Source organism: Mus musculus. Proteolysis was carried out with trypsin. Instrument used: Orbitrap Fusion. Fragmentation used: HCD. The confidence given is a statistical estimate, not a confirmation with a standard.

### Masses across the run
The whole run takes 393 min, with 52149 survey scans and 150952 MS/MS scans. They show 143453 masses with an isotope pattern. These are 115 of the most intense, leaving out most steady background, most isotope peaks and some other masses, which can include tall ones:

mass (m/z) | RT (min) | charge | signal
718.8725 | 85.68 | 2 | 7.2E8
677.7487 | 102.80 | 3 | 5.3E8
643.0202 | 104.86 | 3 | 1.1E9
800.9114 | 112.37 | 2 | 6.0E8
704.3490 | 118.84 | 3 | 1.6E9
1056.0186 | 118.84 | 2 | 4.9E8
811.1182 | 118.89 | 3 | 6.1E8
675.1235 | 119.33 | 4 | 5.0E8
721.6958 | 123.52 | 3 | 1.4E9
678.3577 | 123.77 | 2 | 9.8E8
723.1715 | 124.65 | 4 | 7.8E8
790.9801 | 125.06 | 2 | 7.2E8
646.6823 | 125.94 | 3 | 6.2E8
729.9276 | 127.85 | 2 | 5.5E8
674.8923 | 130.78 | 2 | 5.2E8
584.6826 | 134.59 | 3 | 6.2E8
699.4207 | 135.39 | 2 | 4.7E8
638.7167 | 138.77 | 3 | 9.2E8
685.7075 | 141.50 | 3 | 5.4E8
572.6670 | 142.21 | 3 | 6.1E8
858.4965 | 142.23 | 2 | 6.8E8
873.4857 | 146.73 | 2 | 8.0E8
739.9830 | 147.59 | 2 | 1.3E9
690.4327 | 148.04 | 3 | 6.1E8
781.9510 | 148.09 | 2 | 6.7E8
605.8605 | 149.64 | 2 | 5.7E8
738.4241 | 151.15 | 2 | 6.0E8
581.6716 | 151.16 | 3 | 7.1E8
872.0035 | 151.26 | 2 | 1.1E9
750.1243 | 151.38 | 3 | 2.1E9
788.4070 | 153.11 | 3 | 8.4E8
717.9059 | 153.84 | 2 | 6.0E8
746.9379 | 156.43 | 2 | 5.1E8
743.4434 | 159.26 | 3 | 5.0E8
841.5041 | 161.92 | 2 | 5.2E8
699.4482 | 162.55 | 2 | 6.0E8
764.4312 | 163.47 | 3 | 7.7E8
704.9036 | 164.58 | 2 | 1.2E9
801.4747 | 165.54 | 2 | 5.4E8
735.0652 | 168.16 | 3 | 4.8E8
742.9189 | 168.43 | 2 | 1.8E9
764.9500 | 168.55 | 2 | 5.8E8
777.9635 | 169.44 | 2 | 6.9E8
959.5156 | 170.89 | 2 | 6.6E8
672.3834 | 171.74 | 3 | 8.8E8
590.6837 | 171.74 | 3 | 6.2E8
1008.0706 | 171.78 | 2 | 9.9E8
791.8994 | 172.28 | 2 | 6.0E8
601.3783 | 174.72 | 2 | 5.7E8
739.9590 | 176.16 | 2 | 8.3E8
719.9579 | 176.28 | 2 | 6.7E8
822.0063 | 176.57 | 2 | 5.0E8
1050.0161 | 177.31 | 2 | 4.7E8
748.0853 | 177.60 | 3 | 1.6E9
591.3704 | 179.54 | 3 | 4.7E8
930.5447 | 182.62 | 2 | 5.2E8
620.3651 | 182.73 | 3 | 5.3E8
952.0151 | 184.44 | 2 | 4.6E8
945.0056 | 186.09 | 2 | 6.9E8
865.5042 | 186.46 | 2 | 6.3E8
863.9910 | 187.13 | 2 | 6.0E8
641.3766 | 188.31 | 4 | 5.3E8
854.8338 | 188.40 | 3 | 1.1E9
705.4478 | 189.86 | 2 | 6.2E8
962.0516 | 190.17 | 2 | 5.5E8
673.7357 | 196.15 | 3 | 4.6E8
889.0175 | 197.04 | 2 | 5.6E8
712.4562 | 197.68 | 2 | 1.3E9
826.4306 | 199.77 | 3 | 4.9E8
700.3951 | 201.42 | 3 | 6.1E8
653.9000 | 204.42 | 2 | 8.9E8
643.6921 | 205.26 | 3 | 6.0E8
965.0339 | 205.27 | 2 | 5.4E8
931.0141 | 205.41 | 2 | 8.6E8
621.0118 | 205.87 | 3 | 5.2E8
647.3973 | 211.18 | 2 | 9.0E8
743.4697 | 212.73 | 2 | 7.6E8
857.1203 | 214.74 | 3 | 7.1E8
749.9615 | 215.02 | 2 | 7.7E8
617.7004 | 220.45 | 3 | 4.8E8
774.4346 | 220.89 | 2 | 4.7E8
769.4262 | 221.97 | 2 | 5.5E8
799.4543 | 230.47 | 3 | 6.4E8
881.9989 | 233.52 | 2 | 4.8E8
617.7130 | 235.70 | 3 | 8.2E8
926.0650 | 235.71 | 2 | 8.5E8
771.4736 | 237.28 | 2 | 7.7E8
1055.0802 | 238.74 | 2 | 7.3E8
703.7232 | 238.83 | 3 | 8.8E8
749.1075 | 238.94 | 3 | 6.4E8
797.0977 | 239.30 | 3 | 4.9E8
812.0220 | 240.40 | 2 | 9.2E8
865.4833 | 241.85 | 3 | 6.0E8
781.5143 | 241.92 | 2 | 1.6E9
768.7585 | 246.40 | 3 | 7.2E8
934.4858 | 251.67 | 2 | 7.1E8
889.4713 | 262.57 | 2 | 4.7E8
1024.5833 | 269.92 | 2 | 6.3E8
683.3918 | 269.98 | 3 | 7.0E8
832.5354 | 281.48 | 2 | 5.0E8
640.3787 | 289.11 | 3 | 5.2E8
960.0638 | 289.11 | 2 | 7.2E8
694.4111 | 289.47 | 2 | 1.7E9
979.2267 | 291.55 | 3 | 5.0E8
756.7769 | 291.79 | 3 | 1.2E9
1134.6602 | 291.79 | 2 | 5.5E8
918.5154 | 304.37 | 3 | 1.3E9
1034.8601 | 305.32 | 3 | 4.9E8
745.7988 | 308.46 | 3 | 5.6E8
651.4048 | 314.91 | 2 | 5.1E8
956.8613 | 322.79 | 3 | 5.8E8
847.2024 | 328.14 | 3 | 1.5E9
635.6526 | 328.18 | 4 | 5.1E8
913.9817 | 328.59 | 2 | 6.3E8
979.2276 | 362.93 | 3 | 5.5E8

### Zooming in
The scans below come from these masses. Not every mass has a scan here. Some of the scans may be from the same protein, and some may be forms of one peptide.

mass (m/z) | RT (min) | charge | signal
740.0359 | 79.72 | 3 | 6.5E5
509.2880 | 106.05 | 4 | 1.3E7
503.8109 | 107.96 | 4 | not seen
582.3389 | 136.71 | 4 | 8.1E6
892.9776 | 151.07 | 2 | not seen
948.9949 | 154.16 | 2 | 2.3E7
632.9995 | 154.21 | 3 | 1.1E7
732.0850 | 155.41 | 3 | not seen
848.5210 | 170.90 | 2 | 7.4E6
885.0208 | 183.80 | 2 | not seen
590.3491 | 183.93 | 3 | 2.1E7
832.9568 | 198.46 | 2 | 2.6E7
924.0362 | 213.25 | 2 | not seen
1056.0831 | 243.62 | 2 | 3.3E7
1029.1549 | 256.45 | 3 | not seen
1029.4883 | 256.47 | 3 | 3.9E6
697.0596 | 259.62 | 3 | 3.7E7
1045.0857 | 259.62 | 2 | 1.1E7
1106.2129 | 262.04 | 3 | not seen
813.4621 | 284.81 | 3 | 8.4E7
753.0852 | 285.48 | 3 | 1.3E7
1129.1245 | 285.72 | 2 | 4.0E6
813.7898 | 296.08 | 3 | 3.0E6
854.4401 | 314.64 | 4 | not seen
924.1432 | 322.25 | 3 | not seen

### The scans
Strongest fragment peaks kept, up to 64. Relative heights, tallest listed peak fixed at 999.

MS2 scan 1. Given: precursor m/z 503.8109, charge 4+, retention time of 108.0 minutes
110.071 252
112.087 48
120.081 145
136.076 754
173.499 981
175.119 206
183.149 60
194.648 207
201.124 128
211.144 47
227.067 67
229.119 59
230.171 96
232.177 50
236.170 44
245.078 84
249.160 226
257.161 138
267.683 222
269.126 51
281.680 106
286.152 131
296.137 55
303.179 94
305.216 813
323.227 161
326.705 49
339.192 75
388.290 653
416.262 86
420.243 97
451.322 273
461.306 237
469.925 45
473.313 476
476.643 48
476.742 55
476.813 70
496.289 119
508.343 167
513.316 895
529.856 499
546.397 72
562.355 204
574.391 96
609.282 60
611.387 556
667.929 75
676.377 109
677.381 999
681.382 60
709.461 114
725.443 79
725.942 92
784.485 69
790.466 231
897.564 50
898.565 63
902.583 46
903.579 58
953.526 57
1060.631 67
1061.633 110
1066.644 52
What each peak is: none made
Top hit: no confident match

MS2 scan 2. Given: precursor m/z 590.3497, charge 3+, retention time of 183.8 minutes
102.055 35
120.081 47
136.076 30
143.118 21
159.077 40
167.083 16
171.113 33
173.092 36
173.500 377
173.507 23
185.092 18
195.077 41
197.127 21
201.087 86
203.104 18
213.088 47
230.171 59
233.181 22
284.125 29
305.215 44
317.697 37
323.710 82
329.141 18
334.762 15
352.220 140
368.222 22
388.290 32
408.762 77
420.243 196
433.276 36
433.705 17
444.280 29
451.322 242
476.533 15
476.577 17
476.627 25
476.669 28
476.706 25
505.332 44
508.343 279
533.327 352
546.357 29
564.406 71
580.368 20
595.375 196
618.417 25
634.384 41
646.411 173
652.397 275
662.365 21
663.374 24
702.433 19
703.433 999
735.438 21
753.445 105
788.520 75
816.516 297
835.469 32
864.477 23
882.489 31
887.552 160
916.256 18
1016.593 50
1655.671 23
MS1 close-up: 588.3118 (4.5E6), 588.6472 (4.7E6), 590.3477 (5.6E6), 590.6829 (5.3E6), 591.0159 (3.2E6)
What each peak is: 451.322 [y1 +K(+304.21)] | 508.343 [y2 +G] | 595.375 [y3 +S] | 652.397 [y4 +G] | 753.445 [y5 +T] | 882.489 [y6 +E] | 420.243 [b1 +(+304.21)-D] | 533.327 [b2 +I] | 646.411 [b3 +I] | 703.433 [b4 +G] | 816.516 [b5 +L] | 887.552 [b6 +A] | 1016.593 [b7 +E] | 634.384 [y4-H2O] | 317.697 [y4-H2O^2] | 735.438 [y5-H2O] | 368.222 [y5-H2O^2] | 864.477 [y6-H2O] | 505.332 [a2] | 618.417 [a3] | 788.520 [a5] | 143.118 [int(IG-CO)] | 159.077 [int(TG)] | 171.113 [int(IG)] | 173.092 [int(AE-CO)] | 201.087 [int(AE)] | 102.055 [immonium E] | 305.215 [whole tag]
Top hit: (+304.21)-DIIGLAETGSGK(+304.21)
How sure: 99%
Other contenders: none

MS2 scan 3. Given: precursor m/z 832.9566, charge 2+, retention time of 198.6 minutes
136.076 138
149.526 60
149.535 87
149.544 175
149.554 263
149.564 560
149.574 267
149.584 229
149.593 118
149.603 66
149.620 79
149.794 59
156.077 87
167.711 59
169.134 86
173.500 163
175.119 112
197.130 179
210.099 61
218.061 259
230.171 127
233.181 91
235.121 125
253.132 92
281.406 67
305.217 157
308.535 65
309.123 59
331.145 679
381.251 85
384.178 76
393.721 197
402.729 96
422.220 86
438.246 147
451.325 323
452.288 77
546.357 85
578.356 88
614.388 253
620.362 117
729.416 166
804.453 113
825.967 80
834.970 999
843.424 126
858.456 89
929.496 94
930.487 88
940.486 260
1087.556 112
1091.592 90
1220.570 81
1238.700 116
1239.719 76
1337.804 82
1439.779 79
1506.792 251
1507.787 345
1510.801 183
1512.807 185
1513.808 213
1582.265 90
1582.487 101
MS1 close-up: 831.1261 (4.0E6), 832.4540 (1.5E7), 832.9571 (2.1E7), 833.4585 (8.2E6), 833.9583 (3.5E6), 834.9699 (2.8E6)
What each peak is: none made
Top hit: unidentified

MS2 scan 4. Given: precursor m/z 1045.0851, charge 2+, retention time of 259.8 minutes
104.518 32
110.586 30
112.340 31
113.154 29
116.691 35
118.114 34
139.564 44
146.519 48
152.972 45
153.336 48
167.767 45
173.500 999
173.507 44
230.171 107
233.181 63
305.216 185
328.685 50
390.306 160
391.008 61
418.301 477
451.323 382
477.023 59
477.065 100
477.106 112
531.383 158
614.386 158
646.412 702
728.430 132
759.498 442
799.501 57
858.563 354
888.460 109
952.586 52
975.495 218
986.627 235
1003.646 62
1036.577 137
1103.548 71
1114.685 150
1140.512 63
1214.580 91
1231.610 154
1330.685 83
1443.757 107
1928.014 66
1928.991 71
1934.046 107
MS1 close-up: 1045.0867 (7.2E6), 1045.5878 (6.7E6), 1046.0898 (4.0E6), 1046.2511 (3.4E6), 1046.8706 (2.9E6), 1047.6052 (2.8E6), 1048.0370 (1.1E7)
What each peak is: 451.323 [y1 +K(+304.21)] | 614.386 [y2 +Y] | 728.430 [y3 +N] | 888.460 [y4 +C(+57.02)] | 975.495 [y5 +S] | 1103.548 [y6 +Q] | 1231.610 [y7 +Q] | 1330.685 [y8 +V] | 1443.757 [y9 +L] | 418.301 [b1 +(+304.21)-L] | 531.383 [b2 +L] | 646.412 [b3 +D] | 759.498 [b4 +L] | 858.563 [b5 +V] | 986.627 [b6 +Q] | 1114.685 [b7 +Q] | 1214.580 [y7-NH3] | 390.306 [a1] | 1036.577 [p-NH3^2] | 305.216 [whole tag]
Top hit: (+304.21)-LLDLVQQSC(+57.02)NYK(+304.21)
How sure: 99%
Other contenders: none

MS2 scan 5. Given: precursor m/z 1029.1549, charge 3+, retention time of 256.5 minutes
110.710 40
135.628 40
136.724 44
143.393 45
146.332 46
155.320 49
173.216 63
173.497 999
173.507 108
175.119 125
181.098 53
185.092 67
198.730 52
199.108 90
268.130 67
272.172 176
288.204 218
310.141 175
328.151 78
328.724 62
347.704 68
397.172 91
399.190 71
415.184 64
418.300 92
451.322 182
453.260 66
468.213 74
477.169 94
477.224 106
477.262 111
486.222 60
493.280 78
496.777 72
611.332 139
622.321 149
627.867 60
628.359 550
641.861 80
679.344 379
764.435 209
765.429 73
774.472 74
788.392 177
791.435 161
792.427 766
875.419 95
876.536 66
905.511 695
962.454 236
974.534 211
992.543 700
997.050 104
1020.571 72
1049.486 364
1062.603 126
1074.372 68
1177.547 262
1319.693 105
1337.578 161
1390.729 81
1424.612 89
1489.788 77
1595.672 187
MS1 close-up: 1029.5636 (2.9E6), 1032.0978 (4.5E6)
What each peak is: 175.119 [y1 +R] | 288.204 [y2 +L] | 628.359 [y5 +PGW] | 788.392 [y6 +C(+57.02)] | 875.419 [y7 +S] | 962.454 [y8 +S] | 1049.486 [y9 +S] | 1177.547 [y11 +GA] | 1337.578 [y12 +C(+57.02)] | 1424.612 [y13 +S] | 1595.672 [y15 +GN] | 493.280 [b2 +(+304.21)-GM] | 622.321 [b3 +E] | 679.344 [b4 +G] | 792.427 [b5 +L] | 905.511 [b6 +I] | 992.543 [b7 +S] | 1319.693 [b10 +PTE] | 1390.729 [b11 +A] | 1489.788 [b12 +V] | 611.332 [y5-NH3] | 974.534 [b7-H2O] | 764.435 [a5] | 181.098 [int(PT-H2O)] | 185.092 [int(SP)] | 199.108 [int(PT)] | 310.141 [int(PTE-H2O)] | 328.151 [int(PTE)] | 399.190 [int(PTEA)] | 415.184 [int(SPTE)]
Top hit: (+304.21)-GMEGLISPTEAVGNSC(+57.02)GASSSC(+57.02)PGWLR picked at isotope +1
How sure: 99%
Other contenders: none

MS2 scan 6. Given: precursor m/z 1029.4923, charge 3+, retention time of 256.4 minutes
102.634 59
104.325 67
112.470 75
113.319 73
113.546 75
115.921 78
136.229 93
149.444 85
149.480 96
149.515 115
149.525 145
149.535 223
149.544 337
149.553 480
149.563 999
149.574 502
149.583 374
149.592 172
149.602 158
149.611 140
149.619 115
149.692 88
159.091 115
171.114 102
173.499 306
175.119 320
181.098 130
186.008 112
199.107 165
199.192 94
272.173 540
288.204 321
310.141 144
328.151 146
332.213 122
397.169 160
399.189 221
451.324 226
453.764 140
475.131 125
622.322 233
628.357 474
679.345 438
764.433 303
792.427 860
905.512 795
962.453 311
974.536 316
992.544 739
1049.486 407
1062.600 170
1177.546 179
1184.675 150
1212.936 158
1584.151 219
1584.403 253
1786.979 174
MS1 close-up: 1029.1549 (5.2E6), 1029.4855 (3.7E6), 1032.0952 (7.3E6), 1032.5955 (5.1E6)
What each peak is: 175.119 [y1 +R] | 288.204 [y2 +L] | 628.357 [y5 +PGW] | 962.453 [y8 +SSC(+57.02)] | 1049.486 [y9 +S] | 1177.546 [y11 +GA] | 622.322 [b3 +(+304.21)-GME] | 679.345 [b4 +G] | 792.427 [b5 +L] | 905.512 [b6 +I] | 992.544 [b7 +S] | 974.536 [b7-H2O] | 764.433 [a5] | 310.141 [int(PTE-H2O)] | 328.151 [int(PTE)] | 399.189 [int(PTEA)] | 159.091 [immonium W]
Top hit: (+304.21)-GMEGLISPTEAVGNSC(+57.02)GASSSC(+57.02)PGWLR picked at isotope +2
How sure: 90%
Other contenders: none

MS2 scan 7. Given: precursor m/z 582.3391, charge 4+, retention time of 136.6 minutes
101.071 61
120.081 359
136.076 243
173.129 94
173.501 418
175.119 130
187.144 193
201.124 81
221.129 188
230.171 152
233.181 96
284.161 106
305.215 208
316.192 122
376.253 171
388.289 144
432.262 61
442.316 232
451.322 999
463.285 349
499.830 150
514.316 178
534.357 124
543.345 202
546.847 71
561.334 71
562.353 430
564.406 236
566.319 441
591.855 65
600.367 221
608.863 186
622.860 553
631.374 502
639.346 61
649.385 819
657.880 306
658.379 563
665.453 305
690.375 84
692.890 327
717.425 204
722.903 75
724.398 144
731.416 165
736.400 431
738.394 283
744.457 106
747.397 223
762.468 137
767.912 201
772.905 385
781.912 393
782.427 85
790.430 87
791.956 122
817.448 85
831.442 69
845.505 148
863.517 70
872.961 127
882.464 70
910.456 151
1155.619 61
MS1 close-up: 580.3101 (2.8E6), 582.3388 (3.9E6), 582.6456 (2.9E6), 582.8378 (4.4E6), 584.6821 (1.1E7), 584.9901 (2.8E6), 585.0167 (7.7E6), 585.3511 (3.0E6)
What each peak is: 451.322 [y1 +K(+304.21)] | 564.406 [y2 +I] | 665.453 [y3 +T] | 376.253 [b1 +(+304.21)-A] | 566.319 [b8^2] | 622.860 [b9^2 +I] | 658.379 [b10^2 +A] | 738.394 [b11^2 +C(+57.02)] | 781.912 [b12^2 +S] | 831.442 [b13^2 +V] | 772.905 [b12-H2O^2] | 872.961 [b14-H2O^2] | 305.215 [whole tag]
Top hit: (+304.21)-AC(+57.02)GVSRPVIAC(+57.02)SVTIK(+304.21)
How sure: 99%
Other contenders: none
Likely co-fragmented peptide: (+304.21)-ASVSITFDNSDK(+304.21)K(+304.21)/4 at m/z 581.84, with 463.285 [b2] | 562.353 [b3] | 649.385 [b4] | 762.468 [b5] | 863.517 [b6]

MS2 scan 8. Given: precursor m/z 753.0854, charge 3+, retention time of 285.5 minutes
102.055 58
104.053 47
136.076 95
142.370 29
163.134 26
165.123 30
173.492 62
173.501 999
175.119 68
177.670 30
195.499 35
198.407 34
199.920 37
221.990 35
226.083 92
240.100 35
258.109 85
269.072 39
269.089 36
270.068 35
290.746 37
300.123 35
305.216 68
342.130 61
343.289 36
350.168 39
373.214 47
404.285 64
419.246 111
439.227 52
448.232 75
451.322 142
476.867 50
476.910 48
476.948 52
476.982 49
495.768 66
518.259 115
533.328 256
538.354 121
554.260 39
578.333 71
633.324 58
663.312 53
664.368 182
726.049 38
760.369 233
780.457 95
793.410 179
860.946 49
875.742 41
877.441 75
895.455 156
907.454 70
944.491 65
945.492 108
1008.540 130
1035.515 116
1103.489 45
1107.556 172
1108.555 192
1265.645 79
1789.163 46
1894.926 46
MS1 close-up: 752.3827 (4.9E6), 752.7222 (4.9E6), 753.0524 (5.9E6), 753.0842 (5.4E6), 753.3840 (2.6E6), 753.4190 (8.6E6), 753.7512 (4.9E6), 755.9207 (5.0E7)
What each peak is: 451.322 [y1 +K(+304.21)] | 538.354 [y2 +S] | 780.457 [y4 +NQ] | 578.333 [b2 +(+304.21)-C(+57.02)I] | 895.455 [b5 +TDT] | 1008.540 [b6 +L] | 1265.645 [b8 +QE] | 877.441 [b5-H2O] | 102.055 [immonium E] | 305.216 [whole tag]
Top hit: (+304.21)-C(+57.02)ITDTLQELVNQSK(+304.21)
How sure: 99%
Other contenders: none
Likely co-fragmented peptide: (+304.21)-VEMENQIYAIPEDIMR/3 at m/z 752.39, with 175.119 [y1] | 419.246 [y3] | 533.328 [b2] | 663.312 [y5] | 664.368 [b3] | 760.369 [y6] | 793.410 [b4] | 907.454 [b5] | 944.491 [y8] | 1035.515 [b6] | 1107.556 [y9]

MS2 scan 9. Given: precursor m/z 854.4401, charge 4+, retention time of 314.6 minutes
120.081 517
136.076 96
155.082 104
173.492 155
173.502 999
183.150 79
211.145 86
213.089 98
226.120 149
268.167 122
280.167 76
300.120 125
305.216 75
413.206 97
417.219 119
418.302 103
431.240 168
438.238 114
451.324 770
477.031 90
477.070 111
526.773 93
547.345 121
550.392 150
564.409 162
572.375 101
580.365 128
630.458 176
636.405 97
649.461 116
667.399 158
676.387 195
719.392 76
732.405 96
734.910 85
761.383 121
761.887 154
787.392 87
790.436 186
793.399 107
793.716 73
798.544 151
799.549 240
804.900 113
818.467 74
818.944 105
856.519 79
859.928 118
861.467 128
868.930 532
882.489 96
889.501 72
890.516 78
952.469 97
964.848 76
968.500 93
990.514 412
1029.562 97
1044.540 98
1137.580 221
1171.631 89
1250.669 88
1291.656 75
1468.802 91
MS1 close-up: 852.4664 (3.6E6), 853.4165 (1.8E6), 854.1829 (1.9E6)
What each peak is: 451.324 [y1 +K(+304.21)] | 580.365 [y2 +E] | 667.399 [y3 +S] | 882.489 [y5 +SQ] | 1029.562 [y6 +F] | 1171.631 [y8 +AA] | 1468.802 [y11 +PLS] | 734.910 [y11^2] | 818.944 [y13^2 +PA] | 968.500 [y16^2 +PDS] | 547.345 [b2 +(+304.21)-EL] | 676.387 [b3 +E] | 790.436 [b4 +N] | 861.467 [b5 +A] | 990.514 [b6 +E] | 1137.580 [b7 +F] | 1250.669 [b8 +I] | 300.120 [int(PDS)] | 120.081 [immonium F] | 305.216 [whole tag]
Top hit: (+304.21)-ELENAEFIPMPDSPAPLSAAFSQSEK(+304.21) picked at isotope +1
How sure: 99%
Other contenders: none

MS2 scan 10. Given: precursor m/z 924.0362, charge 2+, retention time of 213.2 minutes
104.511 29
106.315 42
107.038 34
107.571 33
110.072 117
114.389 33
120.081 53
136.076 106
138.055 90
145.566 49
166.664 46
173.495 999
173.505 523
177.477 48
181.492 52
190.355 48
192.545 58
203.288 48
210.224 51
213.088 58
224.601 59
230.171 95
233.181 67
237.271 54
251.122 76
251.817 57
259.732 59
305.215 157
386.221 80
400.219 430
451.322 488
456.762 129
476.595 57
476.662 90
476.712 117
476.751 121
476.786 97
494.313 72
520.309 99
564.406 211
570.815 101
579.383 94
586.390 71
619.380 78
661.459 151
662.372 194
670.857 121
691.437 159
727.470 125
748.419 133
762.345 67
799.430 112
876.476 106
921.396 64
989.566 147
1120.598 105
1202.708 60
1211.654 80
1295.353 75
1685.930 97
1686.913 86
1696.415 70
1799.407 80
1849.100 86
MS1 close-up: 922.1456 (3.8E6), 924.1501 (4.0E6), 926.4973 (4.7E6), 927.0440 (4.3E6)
What each peak is: 451.322 [y1 +K(+304.21)] | 564.406 [y2 +I] | 727.470 [y3 +Y] | 520.309 [b3 +(+304.21)-SAG] | 619.380 [b4 +V] | 748.419 [b5 +E] | 876.476 [b6 +Q] | 989.566 [b7 +L] | 1120.598 [b8 +M] | 1211.654 [y7-NH3] | 136.076 [immonium Y] | 305.215 [whole tag]
Top hit: (+304.21)-SAGVEQLMYIK(+304.21)
How sure: 99%
Other contenders: none

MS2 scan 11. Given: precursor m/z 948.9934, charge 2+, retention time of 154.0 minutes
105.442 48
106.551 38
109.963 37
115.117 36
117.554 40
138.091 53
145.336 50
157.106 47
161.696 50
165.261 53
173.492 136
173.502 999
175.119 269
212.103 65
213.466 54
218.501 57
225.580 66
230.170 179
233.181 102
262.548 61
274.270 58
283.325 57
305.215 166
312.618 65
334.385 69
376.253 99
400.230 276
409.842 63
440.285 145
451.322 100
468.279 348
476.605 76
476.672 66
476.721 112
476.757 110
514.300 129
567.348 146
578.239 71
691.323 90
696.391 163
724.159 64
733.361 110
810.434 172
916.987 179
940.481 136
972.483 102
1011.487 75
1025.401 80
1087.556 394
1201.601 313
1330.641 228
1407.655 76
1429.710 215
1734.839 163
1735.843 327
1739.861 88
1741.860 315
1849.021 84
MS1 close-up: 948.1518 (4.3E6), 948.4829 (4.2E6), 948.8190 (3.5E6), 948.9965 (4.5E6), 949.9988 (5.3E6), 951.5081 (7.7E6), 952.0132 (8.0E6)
What each peak is: 175.119 [y1 +R] | 578.239 [y4 +NC(+57.02)E] | 691.323 [y5 +L] | 1087.556 [y9] | 1201.601 [y10 +N] | 1330.641 [y11 +E] | 1429.710 [y12 +V] | 468.279 [b1 +(+304.21)-Y] | 567.348 [b2 +V] | 696.391 [b3 +E] | 810.434 [b4 +N] | 440.285 [a1] | 940.481 [p-NH3^2] | 305.215 [whole tag]
Top hit: (+304.21)-YVENPSLVLNC(+57.02)ER
How sure: 99%
Other contenders: none

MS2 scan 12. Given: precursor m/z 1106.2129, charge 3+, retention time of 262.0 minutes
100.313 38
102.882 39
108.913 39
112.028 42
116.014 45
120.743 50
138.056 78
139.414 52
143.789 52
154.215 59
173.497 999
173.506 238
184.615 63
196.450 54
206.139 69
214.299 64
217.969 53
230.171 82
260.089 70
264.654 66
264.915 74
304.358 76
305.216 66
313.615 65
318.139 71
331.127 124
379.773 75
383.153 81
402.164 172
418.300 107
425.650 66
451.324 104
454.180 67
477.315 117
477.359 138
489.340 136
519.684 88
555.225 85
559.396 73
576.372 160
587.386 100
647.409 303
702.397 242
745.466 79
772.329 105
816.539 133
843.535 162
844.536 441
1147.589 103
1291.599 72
What each peak is: none made
Top hit: no confident match

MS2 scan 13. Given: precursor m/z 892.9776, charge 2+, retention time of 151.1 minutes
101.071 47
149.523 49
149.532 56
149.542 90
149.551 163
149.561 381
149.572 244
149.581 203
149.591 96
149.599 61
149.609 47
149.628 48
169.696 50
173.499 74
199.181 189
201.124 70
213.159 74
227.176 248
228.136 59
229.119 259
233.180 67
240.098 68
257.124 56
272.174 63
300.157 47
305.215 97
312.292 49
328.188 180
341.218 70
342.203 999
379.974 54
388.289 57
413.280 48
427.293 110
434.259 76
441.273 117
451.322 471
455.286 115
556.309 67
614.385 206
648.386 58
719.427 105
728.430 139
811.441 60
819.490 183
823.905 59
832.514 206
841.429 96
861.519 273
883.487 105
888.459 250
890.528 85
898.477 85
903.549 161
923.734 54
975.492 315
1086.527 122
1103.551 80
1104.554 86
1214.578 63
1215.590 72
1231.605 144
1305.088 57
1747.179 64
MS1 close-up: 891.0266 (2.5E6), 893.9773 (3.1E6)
Compared with scan 4, this peptide measures about 304.21 Da lighter. The peaks in common include scan 4's y1, y2, y3, y4, y5, y6 and y7. Shifted by that mass: scan 4's b3 to 342.203, b4 to 455.286.
What each peak is: 451.322 [y1 +K(+304.21)] | 614.385 [y2 +Y] | 728.430 [y3 +N] | 888.459 [y4 +C(+57.02)] | 975.492 [y5 +S] | 1103.551 [y6 +Q] | 1231.605 [y7 +Q] | 227.176 [b2 +LL] | 342.203 [b3 +D] | 455.286 [b4 +L] | 1086.527 [y6-NH3] | 1214.578 [y7-NH3] | 199.181 [a2] | 427.293 [a4] | 328.188 [int(DLV)] | 341.218 [int(LVQ)] | 441.273 [int(LDLV)] | 101.071 [immonium Q] | 305.215 [whole tag] | 1104.554 [y6+i] | 1215.590 [y7-NH3+i]
Top hit: LLDLVQQSC(+57.02)NYK(+304.21)
How sure: 99%
Other contenders: none

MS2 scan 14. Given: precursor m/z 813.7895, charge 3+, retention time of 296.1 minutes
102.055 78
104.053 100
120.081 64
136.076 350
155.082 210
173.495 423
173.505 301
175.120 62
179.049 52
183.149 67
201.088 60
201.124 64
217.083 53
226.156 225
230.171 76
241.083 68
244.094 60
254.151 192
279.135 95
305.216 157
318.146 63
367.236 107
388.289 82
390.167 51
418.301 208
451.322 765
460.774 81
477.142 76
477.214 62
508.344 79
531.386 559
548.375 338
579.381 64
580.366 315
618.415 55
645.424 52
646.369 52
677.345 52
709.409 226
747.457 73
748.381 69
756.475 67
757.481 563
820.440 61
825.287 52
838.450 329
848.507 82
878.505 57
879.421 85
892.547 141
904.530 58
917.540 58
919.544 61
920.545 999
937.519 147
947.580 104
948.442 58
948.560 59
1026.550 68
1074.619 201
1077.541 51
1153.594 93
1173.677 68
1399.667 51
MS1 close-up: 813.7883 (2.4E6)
What each peak is: 451.322 [y1 +K(+304.21)] | 580.366 [y2 +E] | 709.409 [y3 +E] | 838.450 [y4 +Q(+0.98)] | 937.519 [y5 +V] | 1153.594 [y7 +SE] | 418.301 [b1 +(+304.21)-L] | 531.386 [b2 +L] | 757.481 [b4 +PE] | 920.545 [b5 +Y] | 1074.619 [b7 +PG] | 820.440 [y4-H2O] | 892.547 [a5] | 155.082 [int(PG)] | 201.124 [int(LS)] | 217.083 [int(SE)] | 254.151 [int(PGV)] | 318.146 [int(YPG)] | 367.236 [int(PGVL)] | 390.167 [int(PEY)] | 102.055 [immonium E] | 136.076 [immonium Y] | 305.216 [whole tag]
Top hit: (+304.21)-LLPEYPGVLSEVQ(+0.98)EEK(+304.21)
How sure: 99%
Other contenders: none

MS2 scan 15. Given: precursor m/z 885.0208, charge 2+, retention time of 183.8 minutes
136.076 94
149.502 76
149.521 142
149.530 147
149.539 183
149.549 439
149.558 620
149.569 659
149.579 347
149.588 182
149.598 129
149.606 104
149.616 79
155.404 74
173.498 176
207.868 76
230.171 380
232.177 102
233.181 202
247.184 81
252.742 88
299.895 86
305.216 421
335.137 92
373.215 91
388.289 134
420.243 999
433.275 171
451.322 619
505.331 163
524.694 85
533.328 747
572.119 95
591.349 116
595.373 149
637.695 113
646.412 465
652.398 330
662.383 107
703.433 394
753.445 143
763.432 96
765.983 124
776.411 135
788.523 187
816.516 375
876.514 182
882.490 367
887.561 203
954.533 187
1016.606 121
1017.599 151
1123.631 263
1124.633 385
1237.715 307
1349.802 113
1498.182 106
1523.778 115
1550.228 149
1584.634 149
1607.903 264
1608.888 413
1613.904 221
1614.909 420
The same neutral mass as scan 2, in a different charge state and at about the same time. The peaks in common include scan 2's b5, b6, b7, y1, y3, y4, y5 and y6.
What each peak is: 451.322 [y1 +K(+304.21)] | 595.373 [y3 +SG] | 652.398 [y4 +G] | 753.445 [y5 +T] | 882.490 [y6 +E] | 1123.631 [y9 +GLA] | 1349.802 [y11 +II] | 420.243 [b1 +(+304.21)-D] | 533.328 [b2 +I] | 646.412 [b3 +I] | 703.433 [b4 +G] | 816.516 [b5 +L] | 887.561 [b6 +A] | 1016.606 [b7 +E] | 505.331 [a2] | 788.523 [a5] | 876.514 [p-NH3^2] | 305.216 [whole tag]
Top hit: (+304.21)-DIIGLAETGSGK(+304.21)
How sure: 99%
Other contenders: none

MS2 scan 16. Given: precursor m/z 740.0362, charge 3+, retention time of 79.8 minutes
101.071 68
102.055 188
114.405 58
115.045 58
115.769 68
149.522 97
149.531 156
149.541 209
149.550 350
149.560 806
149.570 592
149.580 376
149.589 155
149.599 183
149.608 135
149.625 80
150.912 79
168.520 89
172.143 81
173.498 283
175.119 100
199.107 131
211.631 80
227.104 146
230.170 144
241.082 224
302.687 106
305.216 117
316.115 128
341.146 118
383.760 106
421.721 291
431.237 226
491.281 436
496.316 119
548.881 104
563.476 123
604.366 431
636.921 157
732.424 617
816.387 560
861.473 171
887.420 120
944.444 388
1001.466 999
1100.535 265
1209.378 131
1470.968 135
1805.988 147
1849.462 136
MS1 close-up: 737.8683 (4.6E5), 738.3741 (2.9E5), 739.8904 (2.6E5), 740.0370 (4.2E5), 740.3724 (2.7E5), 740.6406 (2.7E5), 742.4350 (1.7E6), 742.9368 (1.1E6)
What each peak is: 175.119 [y1 +R] | 816.387 [y7] | 887.420 [y8 +A] | 944.444 [y9 +G] | 1001.466 [y10 +G] | 1100.535 [y11 +V] | 491.281 [b2 +(+304.21)-GE] | 604.366 [b3 +L] | 732.424 [b4 +Q] | 861.473 [b5 +E] | 316.115 [int(EEG)] | 101.071 [immonium Q] | 102.055 [immonium E] | 305.216 [whole tag]
Top hit: (+304.21)-GELQEEGAVGGAPEETGQR
How sure: 99%
Other contenders: none

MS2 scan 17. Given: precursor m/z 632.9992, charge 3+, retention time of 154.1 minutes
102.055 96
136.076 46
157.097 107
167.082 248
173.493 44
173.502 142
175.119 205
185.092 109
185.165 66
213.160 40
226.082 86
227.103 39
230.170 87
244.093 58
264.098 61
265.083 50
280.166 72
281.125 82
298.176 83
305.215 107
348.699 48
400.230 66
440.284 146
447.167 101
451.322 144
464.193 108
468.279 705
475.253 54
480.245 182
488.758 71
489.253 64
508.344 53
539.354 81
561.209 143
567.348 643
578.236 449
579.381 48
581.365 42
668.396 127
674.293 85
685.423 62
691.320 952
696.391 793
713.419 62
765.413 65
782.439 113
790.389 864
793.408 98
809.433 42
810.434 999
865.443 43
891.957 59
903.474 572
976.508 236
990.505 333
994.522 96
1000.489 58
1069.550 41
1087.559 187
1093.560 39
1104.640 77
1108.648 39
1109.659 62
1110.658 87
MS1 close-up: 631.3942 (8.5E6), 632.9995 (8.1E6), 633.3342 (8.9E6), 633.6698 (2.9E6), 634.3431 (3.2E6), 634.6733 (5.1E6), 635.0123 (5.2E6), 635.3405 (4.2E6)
Same neutral mass as scan 11, at another charge and at about the same time. Shared peaks include that scan's b1, b2, b3, b4, y1, y4, y5 and y9.
What each peak is: 175.119 [y1 +R] | 464.193 [y3 +C(+57.02)E] | 578.236 [y4 +N] | 691.320 [y5 +L] | 790.389 [y6 +V] | 903.474 [y7 +L] | 990.505 [y8 +S] | 1087.559 [y9 +P] | 468.279 [b1 +(+304.21)-Y] | 567.348 [b2 +V] | 696.391 [b3 +E] | 810.434 [b4 +N] | 994.522 [b6 +PS] | 447.167 [y3-NH3] | 561.209 [y4-NH3] | 674.293 [y5-NH3] | 1069.550 [y9-H2O] | 793.408 [b4-NH3] | 976.508 [b6-H2O] | 440.284 [a1] | 539.354 [a2] | 668.396 [a3] | 782.439 [a4] | 157.097 [int(PS-CO)] | 167.082 [int(PS-H2O)] | 185.092 [int(PS)] | 185.165 [int(LV-CO)] | 213.160 [int(LV)] | 226.082 [int(EN-H2O)] | 244.093 [int(EN)] | 280.166 [int(PSL-H2O)] | 298.176 [int(PSL)] | 102.055 [immonium E] | 136.076 [immonium Y] | 305.215 [whole tag]
Top hit: (+304.21)-YVENPSLVLNC(+57.02)ER
How sure: 99%
Other contenders: none

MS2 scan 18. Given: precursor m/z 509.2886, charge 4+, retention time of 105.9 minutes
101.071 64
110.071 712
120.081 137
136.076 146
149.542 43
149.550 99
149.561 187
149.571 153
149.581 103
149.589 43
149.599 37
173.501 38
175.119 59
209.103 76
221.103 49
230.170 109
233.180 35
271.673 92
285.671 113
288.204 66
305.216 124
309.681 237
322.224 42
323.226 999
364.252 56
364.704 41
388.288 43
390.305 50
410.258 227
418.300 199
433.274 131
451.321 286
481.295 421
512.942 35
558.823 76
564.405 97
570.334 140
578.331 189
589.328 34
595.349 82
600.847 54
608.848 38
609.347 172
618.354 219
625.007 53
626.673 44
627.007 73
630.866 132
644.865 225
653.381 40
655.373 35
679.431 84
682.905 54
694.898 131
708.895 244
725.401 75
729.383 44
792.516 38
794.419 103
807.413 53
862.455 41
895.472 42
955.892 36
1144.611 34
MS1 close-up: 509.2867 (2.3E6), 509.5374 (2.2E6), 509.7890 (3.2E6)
What each peak is: none made
Top hit: unknown

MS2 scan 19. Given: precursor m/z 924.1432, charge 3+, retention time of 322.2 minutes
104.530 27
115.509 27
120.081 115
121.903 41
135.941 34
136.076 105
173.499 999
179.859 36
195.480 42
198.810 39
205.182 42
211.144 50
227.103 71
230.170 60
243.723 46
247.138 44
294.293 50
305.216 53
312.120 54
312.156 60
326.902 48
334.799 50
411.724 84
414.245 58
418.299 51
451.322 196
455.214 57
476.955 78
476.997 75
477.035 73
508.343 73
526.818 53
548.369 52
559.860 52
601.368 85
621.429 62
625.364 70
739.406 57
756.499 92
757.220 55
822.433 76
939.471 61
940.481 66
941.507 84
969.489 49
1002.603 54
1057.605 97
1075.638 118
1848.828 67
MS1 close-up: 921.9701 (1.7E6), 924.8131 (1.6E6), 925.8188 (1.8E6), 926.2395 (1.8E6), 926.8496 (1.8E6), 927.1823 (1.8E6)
What each peak is: 451.322 [y1 +K(+304.21)] | 508.343 [y2 +G] | 621.429 [y3 +L] | 1075.638 [y7] | 418.299 [b1 +(+304.21)-I] | 822.433 [b4 +M(+15.99)QE] | 969.489 [b5 +F] | 1057.605 [y7-H2O] | 941.507 [a5] | 455.214 [int(PEID)] | 120.081 [immonium F] | 305.216 [whole tag]
Top hit: (+304.21)-IM(+15.99)QEFESDTFFPEIDLGK(+304.21)
How sure: 90%
Other contenders: none

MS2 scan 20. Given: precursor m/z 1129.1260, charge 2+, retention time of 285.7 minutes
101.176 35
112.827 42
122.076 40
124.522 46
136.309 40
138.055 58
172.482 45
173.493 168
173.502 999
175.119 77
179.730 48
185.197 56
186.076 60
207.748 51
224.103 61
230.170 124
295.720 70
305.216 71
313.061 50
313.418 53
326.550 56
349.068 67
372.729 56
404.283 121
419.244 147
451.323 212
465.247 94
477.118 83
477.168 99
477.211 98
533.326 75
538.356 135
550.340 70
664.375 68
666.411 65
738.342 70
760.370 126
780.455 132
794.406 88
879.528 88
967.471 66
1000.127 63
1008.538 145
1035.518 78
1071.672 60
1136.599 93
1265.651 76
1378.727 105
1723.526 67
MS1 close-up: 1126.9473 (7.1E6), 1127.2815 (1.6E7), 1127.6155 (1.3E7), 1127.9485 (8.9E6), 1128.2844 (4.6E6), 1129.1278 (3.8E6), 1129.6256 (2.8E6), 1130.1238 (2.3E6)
The same neutral mass as scan 8, at another charge and at about the same time. The peaks in common include scan 8's b6, b8, y1, y2 and y4.
What each peak is: 451.323 [y1 +K(+304.21)] | 538.356 [y2 +S] | 666.411 [y3 +Q] | 780.455 [y4 +N] | 879.528 [y5 +V] | 465.247 [b1 +(+304.21)-C(+57.02)] | 794.406 [b4 +ITD] | 1008.538 [b6 +TL] | 1136.599 [b7 +Q] | 1265.651 [b8 +E] | 1378.727 [b9 +L] | 550.340 [a2] | 305.216 [whole tag]
Top hit: (+304.21)-C(+57.02)ITDTLQELVNQSK(+304.21)
How sure: 99%
Other contenders: none

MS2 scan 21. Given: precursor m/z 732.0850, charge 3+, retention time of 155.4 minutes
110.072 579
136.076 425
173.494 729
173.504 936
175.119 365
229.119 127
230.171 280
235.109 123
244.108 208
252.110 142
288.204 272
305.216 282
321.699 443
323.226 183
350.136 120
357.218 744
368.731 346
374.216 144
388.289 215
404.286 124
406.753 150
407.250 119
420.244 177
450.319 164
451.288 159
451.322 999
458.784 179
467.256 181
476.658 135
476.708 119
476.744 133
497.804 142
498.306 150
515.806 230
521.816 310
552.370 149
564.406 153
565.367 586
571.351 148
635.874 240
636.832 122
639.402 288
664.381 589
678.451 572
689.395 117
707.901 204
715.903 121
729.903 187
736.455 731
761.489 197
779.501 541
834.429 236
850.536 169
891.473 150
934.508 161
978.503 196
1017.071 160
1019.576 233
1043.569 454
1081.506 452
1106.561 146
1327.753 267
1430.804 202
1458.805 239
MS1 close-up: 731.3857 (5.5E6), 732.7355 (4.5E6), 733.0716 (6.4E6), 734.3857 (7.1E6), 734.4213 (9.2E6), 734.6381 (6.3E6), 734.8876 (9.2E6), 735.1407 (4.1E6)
What each peak is: 451.322 [y1 +K(+304.21)] | 552.370 [y2 +T] | 639.402 [y3 +S] | 736.455 [y4 +P] | 368.731 [y4^2] | 521.816 [b6^2] | 571.351 [b7^2 +V] | 635.874 [b8^2 +E] | 1327.753 [b9 +G] | 664.381 [b9^2] | 1458.805 [b10 +M] | 729.903 [b10^2] | 1430.804 [a10] | 305.216 [whole tag]
Top hit: (+304.21)-RPLELEVEGMPSTK(+304.21)
How sure: 99%
Other contenders: none

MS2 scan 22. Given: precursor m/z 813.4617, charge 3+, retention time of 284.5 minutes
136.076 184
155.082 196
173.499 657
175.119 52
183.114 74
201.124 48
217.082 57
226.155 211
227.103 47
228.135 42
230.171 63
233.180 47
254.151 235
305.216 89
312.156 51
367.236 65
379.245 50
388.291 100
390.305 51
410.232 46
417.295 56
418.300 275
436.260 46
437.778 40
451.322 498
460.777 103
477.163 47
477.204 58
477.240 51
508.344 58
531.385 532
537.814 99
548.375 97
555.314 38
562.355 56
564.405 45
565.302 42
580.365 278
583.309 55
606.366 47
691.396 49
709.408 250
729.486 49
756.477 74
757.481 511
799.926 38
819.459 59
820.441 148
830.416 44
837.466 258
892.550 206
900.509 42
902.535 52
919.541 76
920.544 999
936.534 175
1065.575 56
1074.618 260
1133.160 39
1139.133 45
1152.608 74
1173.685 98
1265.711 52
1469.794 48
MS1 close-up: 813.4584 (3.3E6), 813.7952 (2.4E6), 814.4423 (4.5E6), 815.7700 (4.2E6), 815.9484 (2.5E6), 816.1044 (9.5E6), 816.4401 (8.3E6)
Compared with scan 14, this peptide measures about 0.98 Da lighter. The peaks in common include scan 14's b1, b2, b4, b5, b7, y1, y2 and y3. Moved by the same mass: that scan's y4 to 837.466, y5 to 936.534, y7 to 1152.608.
What each peak is: 451.322 [y1 +K(+304.21)] | 580.365 [y2 +E] | 709.408 [y3 +E] | 837.466 [y4 +Q] | 936.534 [y5 +V] | 1065.575 [y6 +E] | 1152.608 [y7 +S] | 418.300 [b1 +(+304.21)-L] | 531.385 [b2 +L] | 757.481 [b4 +PE] | 920.544 [b5 +Y] | 1074.618 [b7 +PG] | 1173.685 [b8 +V] | 562.355 [y2-H2O] | 691.396 [y3-H2O] | 819.459 [y4-H2O] | 820.441 [y4-NH3] | 410.232 [y4-H2O^2] | 902.535 [b5-H2O] | 390.305 [a1] | 729.486 [a4] | 892.550 [a5] | 155.082 [int(PG)] | 183.114 [int(LS-H2O)] | 201.124 [int(LS)] | 217.082 [int(SE)] | 227.103 [int(PE)] | 228.135 [int(VQ)] | 254.151 [int(PGV)] | 367.236 [int(PGVL)] | 583.309 [int(PGVLSE)] | 136.076 [immonium Y] | 305.216 [whole tag]
Top hit: (+304.21)-LLPEYPGVLSEVQEEK(+304.21)
How sure: 99%
Other contenders: none

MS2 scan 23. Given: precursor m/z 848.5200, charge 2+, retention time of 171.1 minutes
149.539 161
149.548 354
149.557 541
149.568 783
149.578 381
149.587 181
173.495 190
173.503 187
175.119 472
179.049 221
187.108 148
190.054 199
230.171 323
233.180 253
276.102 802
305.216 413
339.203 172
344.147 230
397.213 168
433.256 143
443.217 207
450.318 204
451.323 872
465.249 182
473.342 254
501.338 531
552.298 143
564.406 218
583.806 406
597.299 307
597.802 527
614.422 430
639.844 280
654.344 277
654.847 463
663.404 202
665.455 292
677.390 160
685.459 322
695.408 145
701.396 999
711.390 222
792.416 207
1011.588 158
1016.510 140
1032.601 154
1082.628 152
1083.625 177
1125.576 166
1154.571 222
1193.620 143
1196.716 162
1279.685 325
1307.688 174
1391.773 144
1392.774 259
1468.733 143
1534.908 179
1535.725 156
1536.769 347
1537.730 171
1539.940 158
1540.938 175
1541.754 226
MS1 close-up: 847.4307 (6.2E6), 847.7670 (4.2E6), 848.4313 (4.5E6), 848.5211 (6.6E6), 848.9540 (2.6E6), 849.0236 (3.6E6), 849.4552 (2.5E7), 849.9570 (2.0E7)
Against scan 7, this peptide measures about 630.30 Da lighter. Shared peaks include that scan's y1, y2 and y3.
What each peak is: 451.323 [y1 +K(+304.21)] | 564.406 [y2 +I] | 665.455 [y3 +T] | 1011.588 [y6 +C(+57.02)SV] | 1082.628 [y7 +A] | 501.338 [b2 +(+304.21)-PV] | 614.422 [b3 +I] | 685.459 [b4 +A] | 473.342 [a2] | 305.216 [whole tag] | 1083.625 [y7+i]
Top hit: (+304.21)-PVIAC(+57.02)SVTIK(+304.21)
How sure: 99%
Other contenders: none

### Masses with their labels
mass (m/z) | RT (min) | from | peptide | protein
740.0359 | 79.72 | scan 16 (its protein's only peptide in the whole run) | (+304.21)-GELQEEGAVGGAPEETGQR | Pcnx3 (rests on one peptide)
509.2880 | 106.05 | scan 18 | unlabelled | -
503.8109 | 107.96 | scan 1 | unlabelled | -
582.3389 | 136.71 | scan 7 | (+304.21)-AC(+57.02)GVSRPVIAC(+57.02)SVTIK(+304.21) | Snu13
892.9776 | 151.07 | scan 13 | LLDLVQQSC(+57.02)NYK(+304.21) | Snu13
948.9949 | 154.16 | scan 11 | (+304.21)-YVENPSLVLNC(+57.02)ER | Nup155
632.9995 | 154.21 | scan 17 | (+304.21)-YVENPSLVLNC(+57.02)ER | Nup155
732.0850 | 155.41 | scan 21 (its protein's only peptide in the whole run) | (+304.21)-RPLELEVEGMPSTK(+304.21) | Chek2 (rests on one peptide)
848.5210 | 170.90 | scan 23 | (+304.21)-PVIAC(+57.02)SVTIK(+304.21) | Snu13
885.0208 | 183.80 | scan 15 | (+304.21)-DIIGLAETGSGK(+304.21) | Ddx47
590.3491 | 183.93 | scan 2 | (+304.21)-DIIGLAETGSGK(+304.21) | Ddx47
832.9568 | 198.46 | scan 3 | unlabelled | -
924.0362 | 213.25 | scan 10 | (+304.21)-SAGVEQLMYIK(+304.21) | Fam50a
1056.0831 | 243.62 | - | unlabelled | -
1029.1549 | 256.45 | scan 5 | (+304.21)-GMEGLISPTEAVGNSC(+57.02)GASSSC(+57.02)PGWLR picked at isotope +1 | Nek9
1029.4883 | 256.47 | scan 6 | (+304.21)-GMEGLISPTEAVGNSC(+57.02)GASSSC(+57.02)PGWLR picked at isotope +2 | Nek9
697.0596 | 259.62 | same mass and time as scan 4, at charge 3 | (+304.21)-LLDLVQQSC(+57.02)NYK(+304.21) | Snu13
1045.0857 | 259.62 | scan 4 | (+304.21)-LLDLVQQSC(+57.02)NYK(+304.21) | Snu13
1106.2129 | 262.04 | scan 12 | unlabelled | -
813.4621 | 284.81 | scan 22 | (+304.21)-LLPEYPGVLSEVQEEK(+304.21) | Dhfr
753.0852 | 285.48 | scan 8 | (+304.21)-C(+57.02)ITDTLQELVNQSK(+304.21) | Nup155
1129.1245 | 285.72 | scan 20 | (+304.21)-C(+57.02)ITDTLQELVNQSK(+304.21) | Nup155
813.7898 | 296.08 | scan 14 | (+304.21)-LLPEYPGVLSEVQ(+0.98)EEK(+304.21) | Dhfr
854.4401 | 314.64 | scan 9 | (+304.21)-ELENAEFIPMPDSPAPLSAAFSQSEK(+304.21) picked at isotope +1 | Nek9
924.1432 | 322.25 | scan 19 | (+304.21)-IM(+15.99)QEFESDTFFPEIDLGK(+304.21) | Dhfr

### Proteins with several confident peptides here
- Scans 4, 7, 13 and 23: 3 peptides of NHP2-like protein 1 (Snu13, Q9D0T1). These scans cover residues 22-33 and 92-107 of its 128 residues.
- Scans 5, 6 and 9: 2 peptides of Serine/threonine-protein kinase Nek9 (Nek9, Q8K1R7). These scans cover residues 794-820 and 822-847 of its 984 residues.
- Scans 8, 11, 17 and 20: 2 peptides of Nuclear pore complex protein Nup155 (Nup155, Q99P88). These scans cover residues 974-987 and 1334-1346 of its 1391 residues.
- Scans 14, 19 and 22: 2 peptides of Dihydrofolate reductase (Dhfr, P00375). These scans cover residues 139-156 and 159-174 of its 187 residues.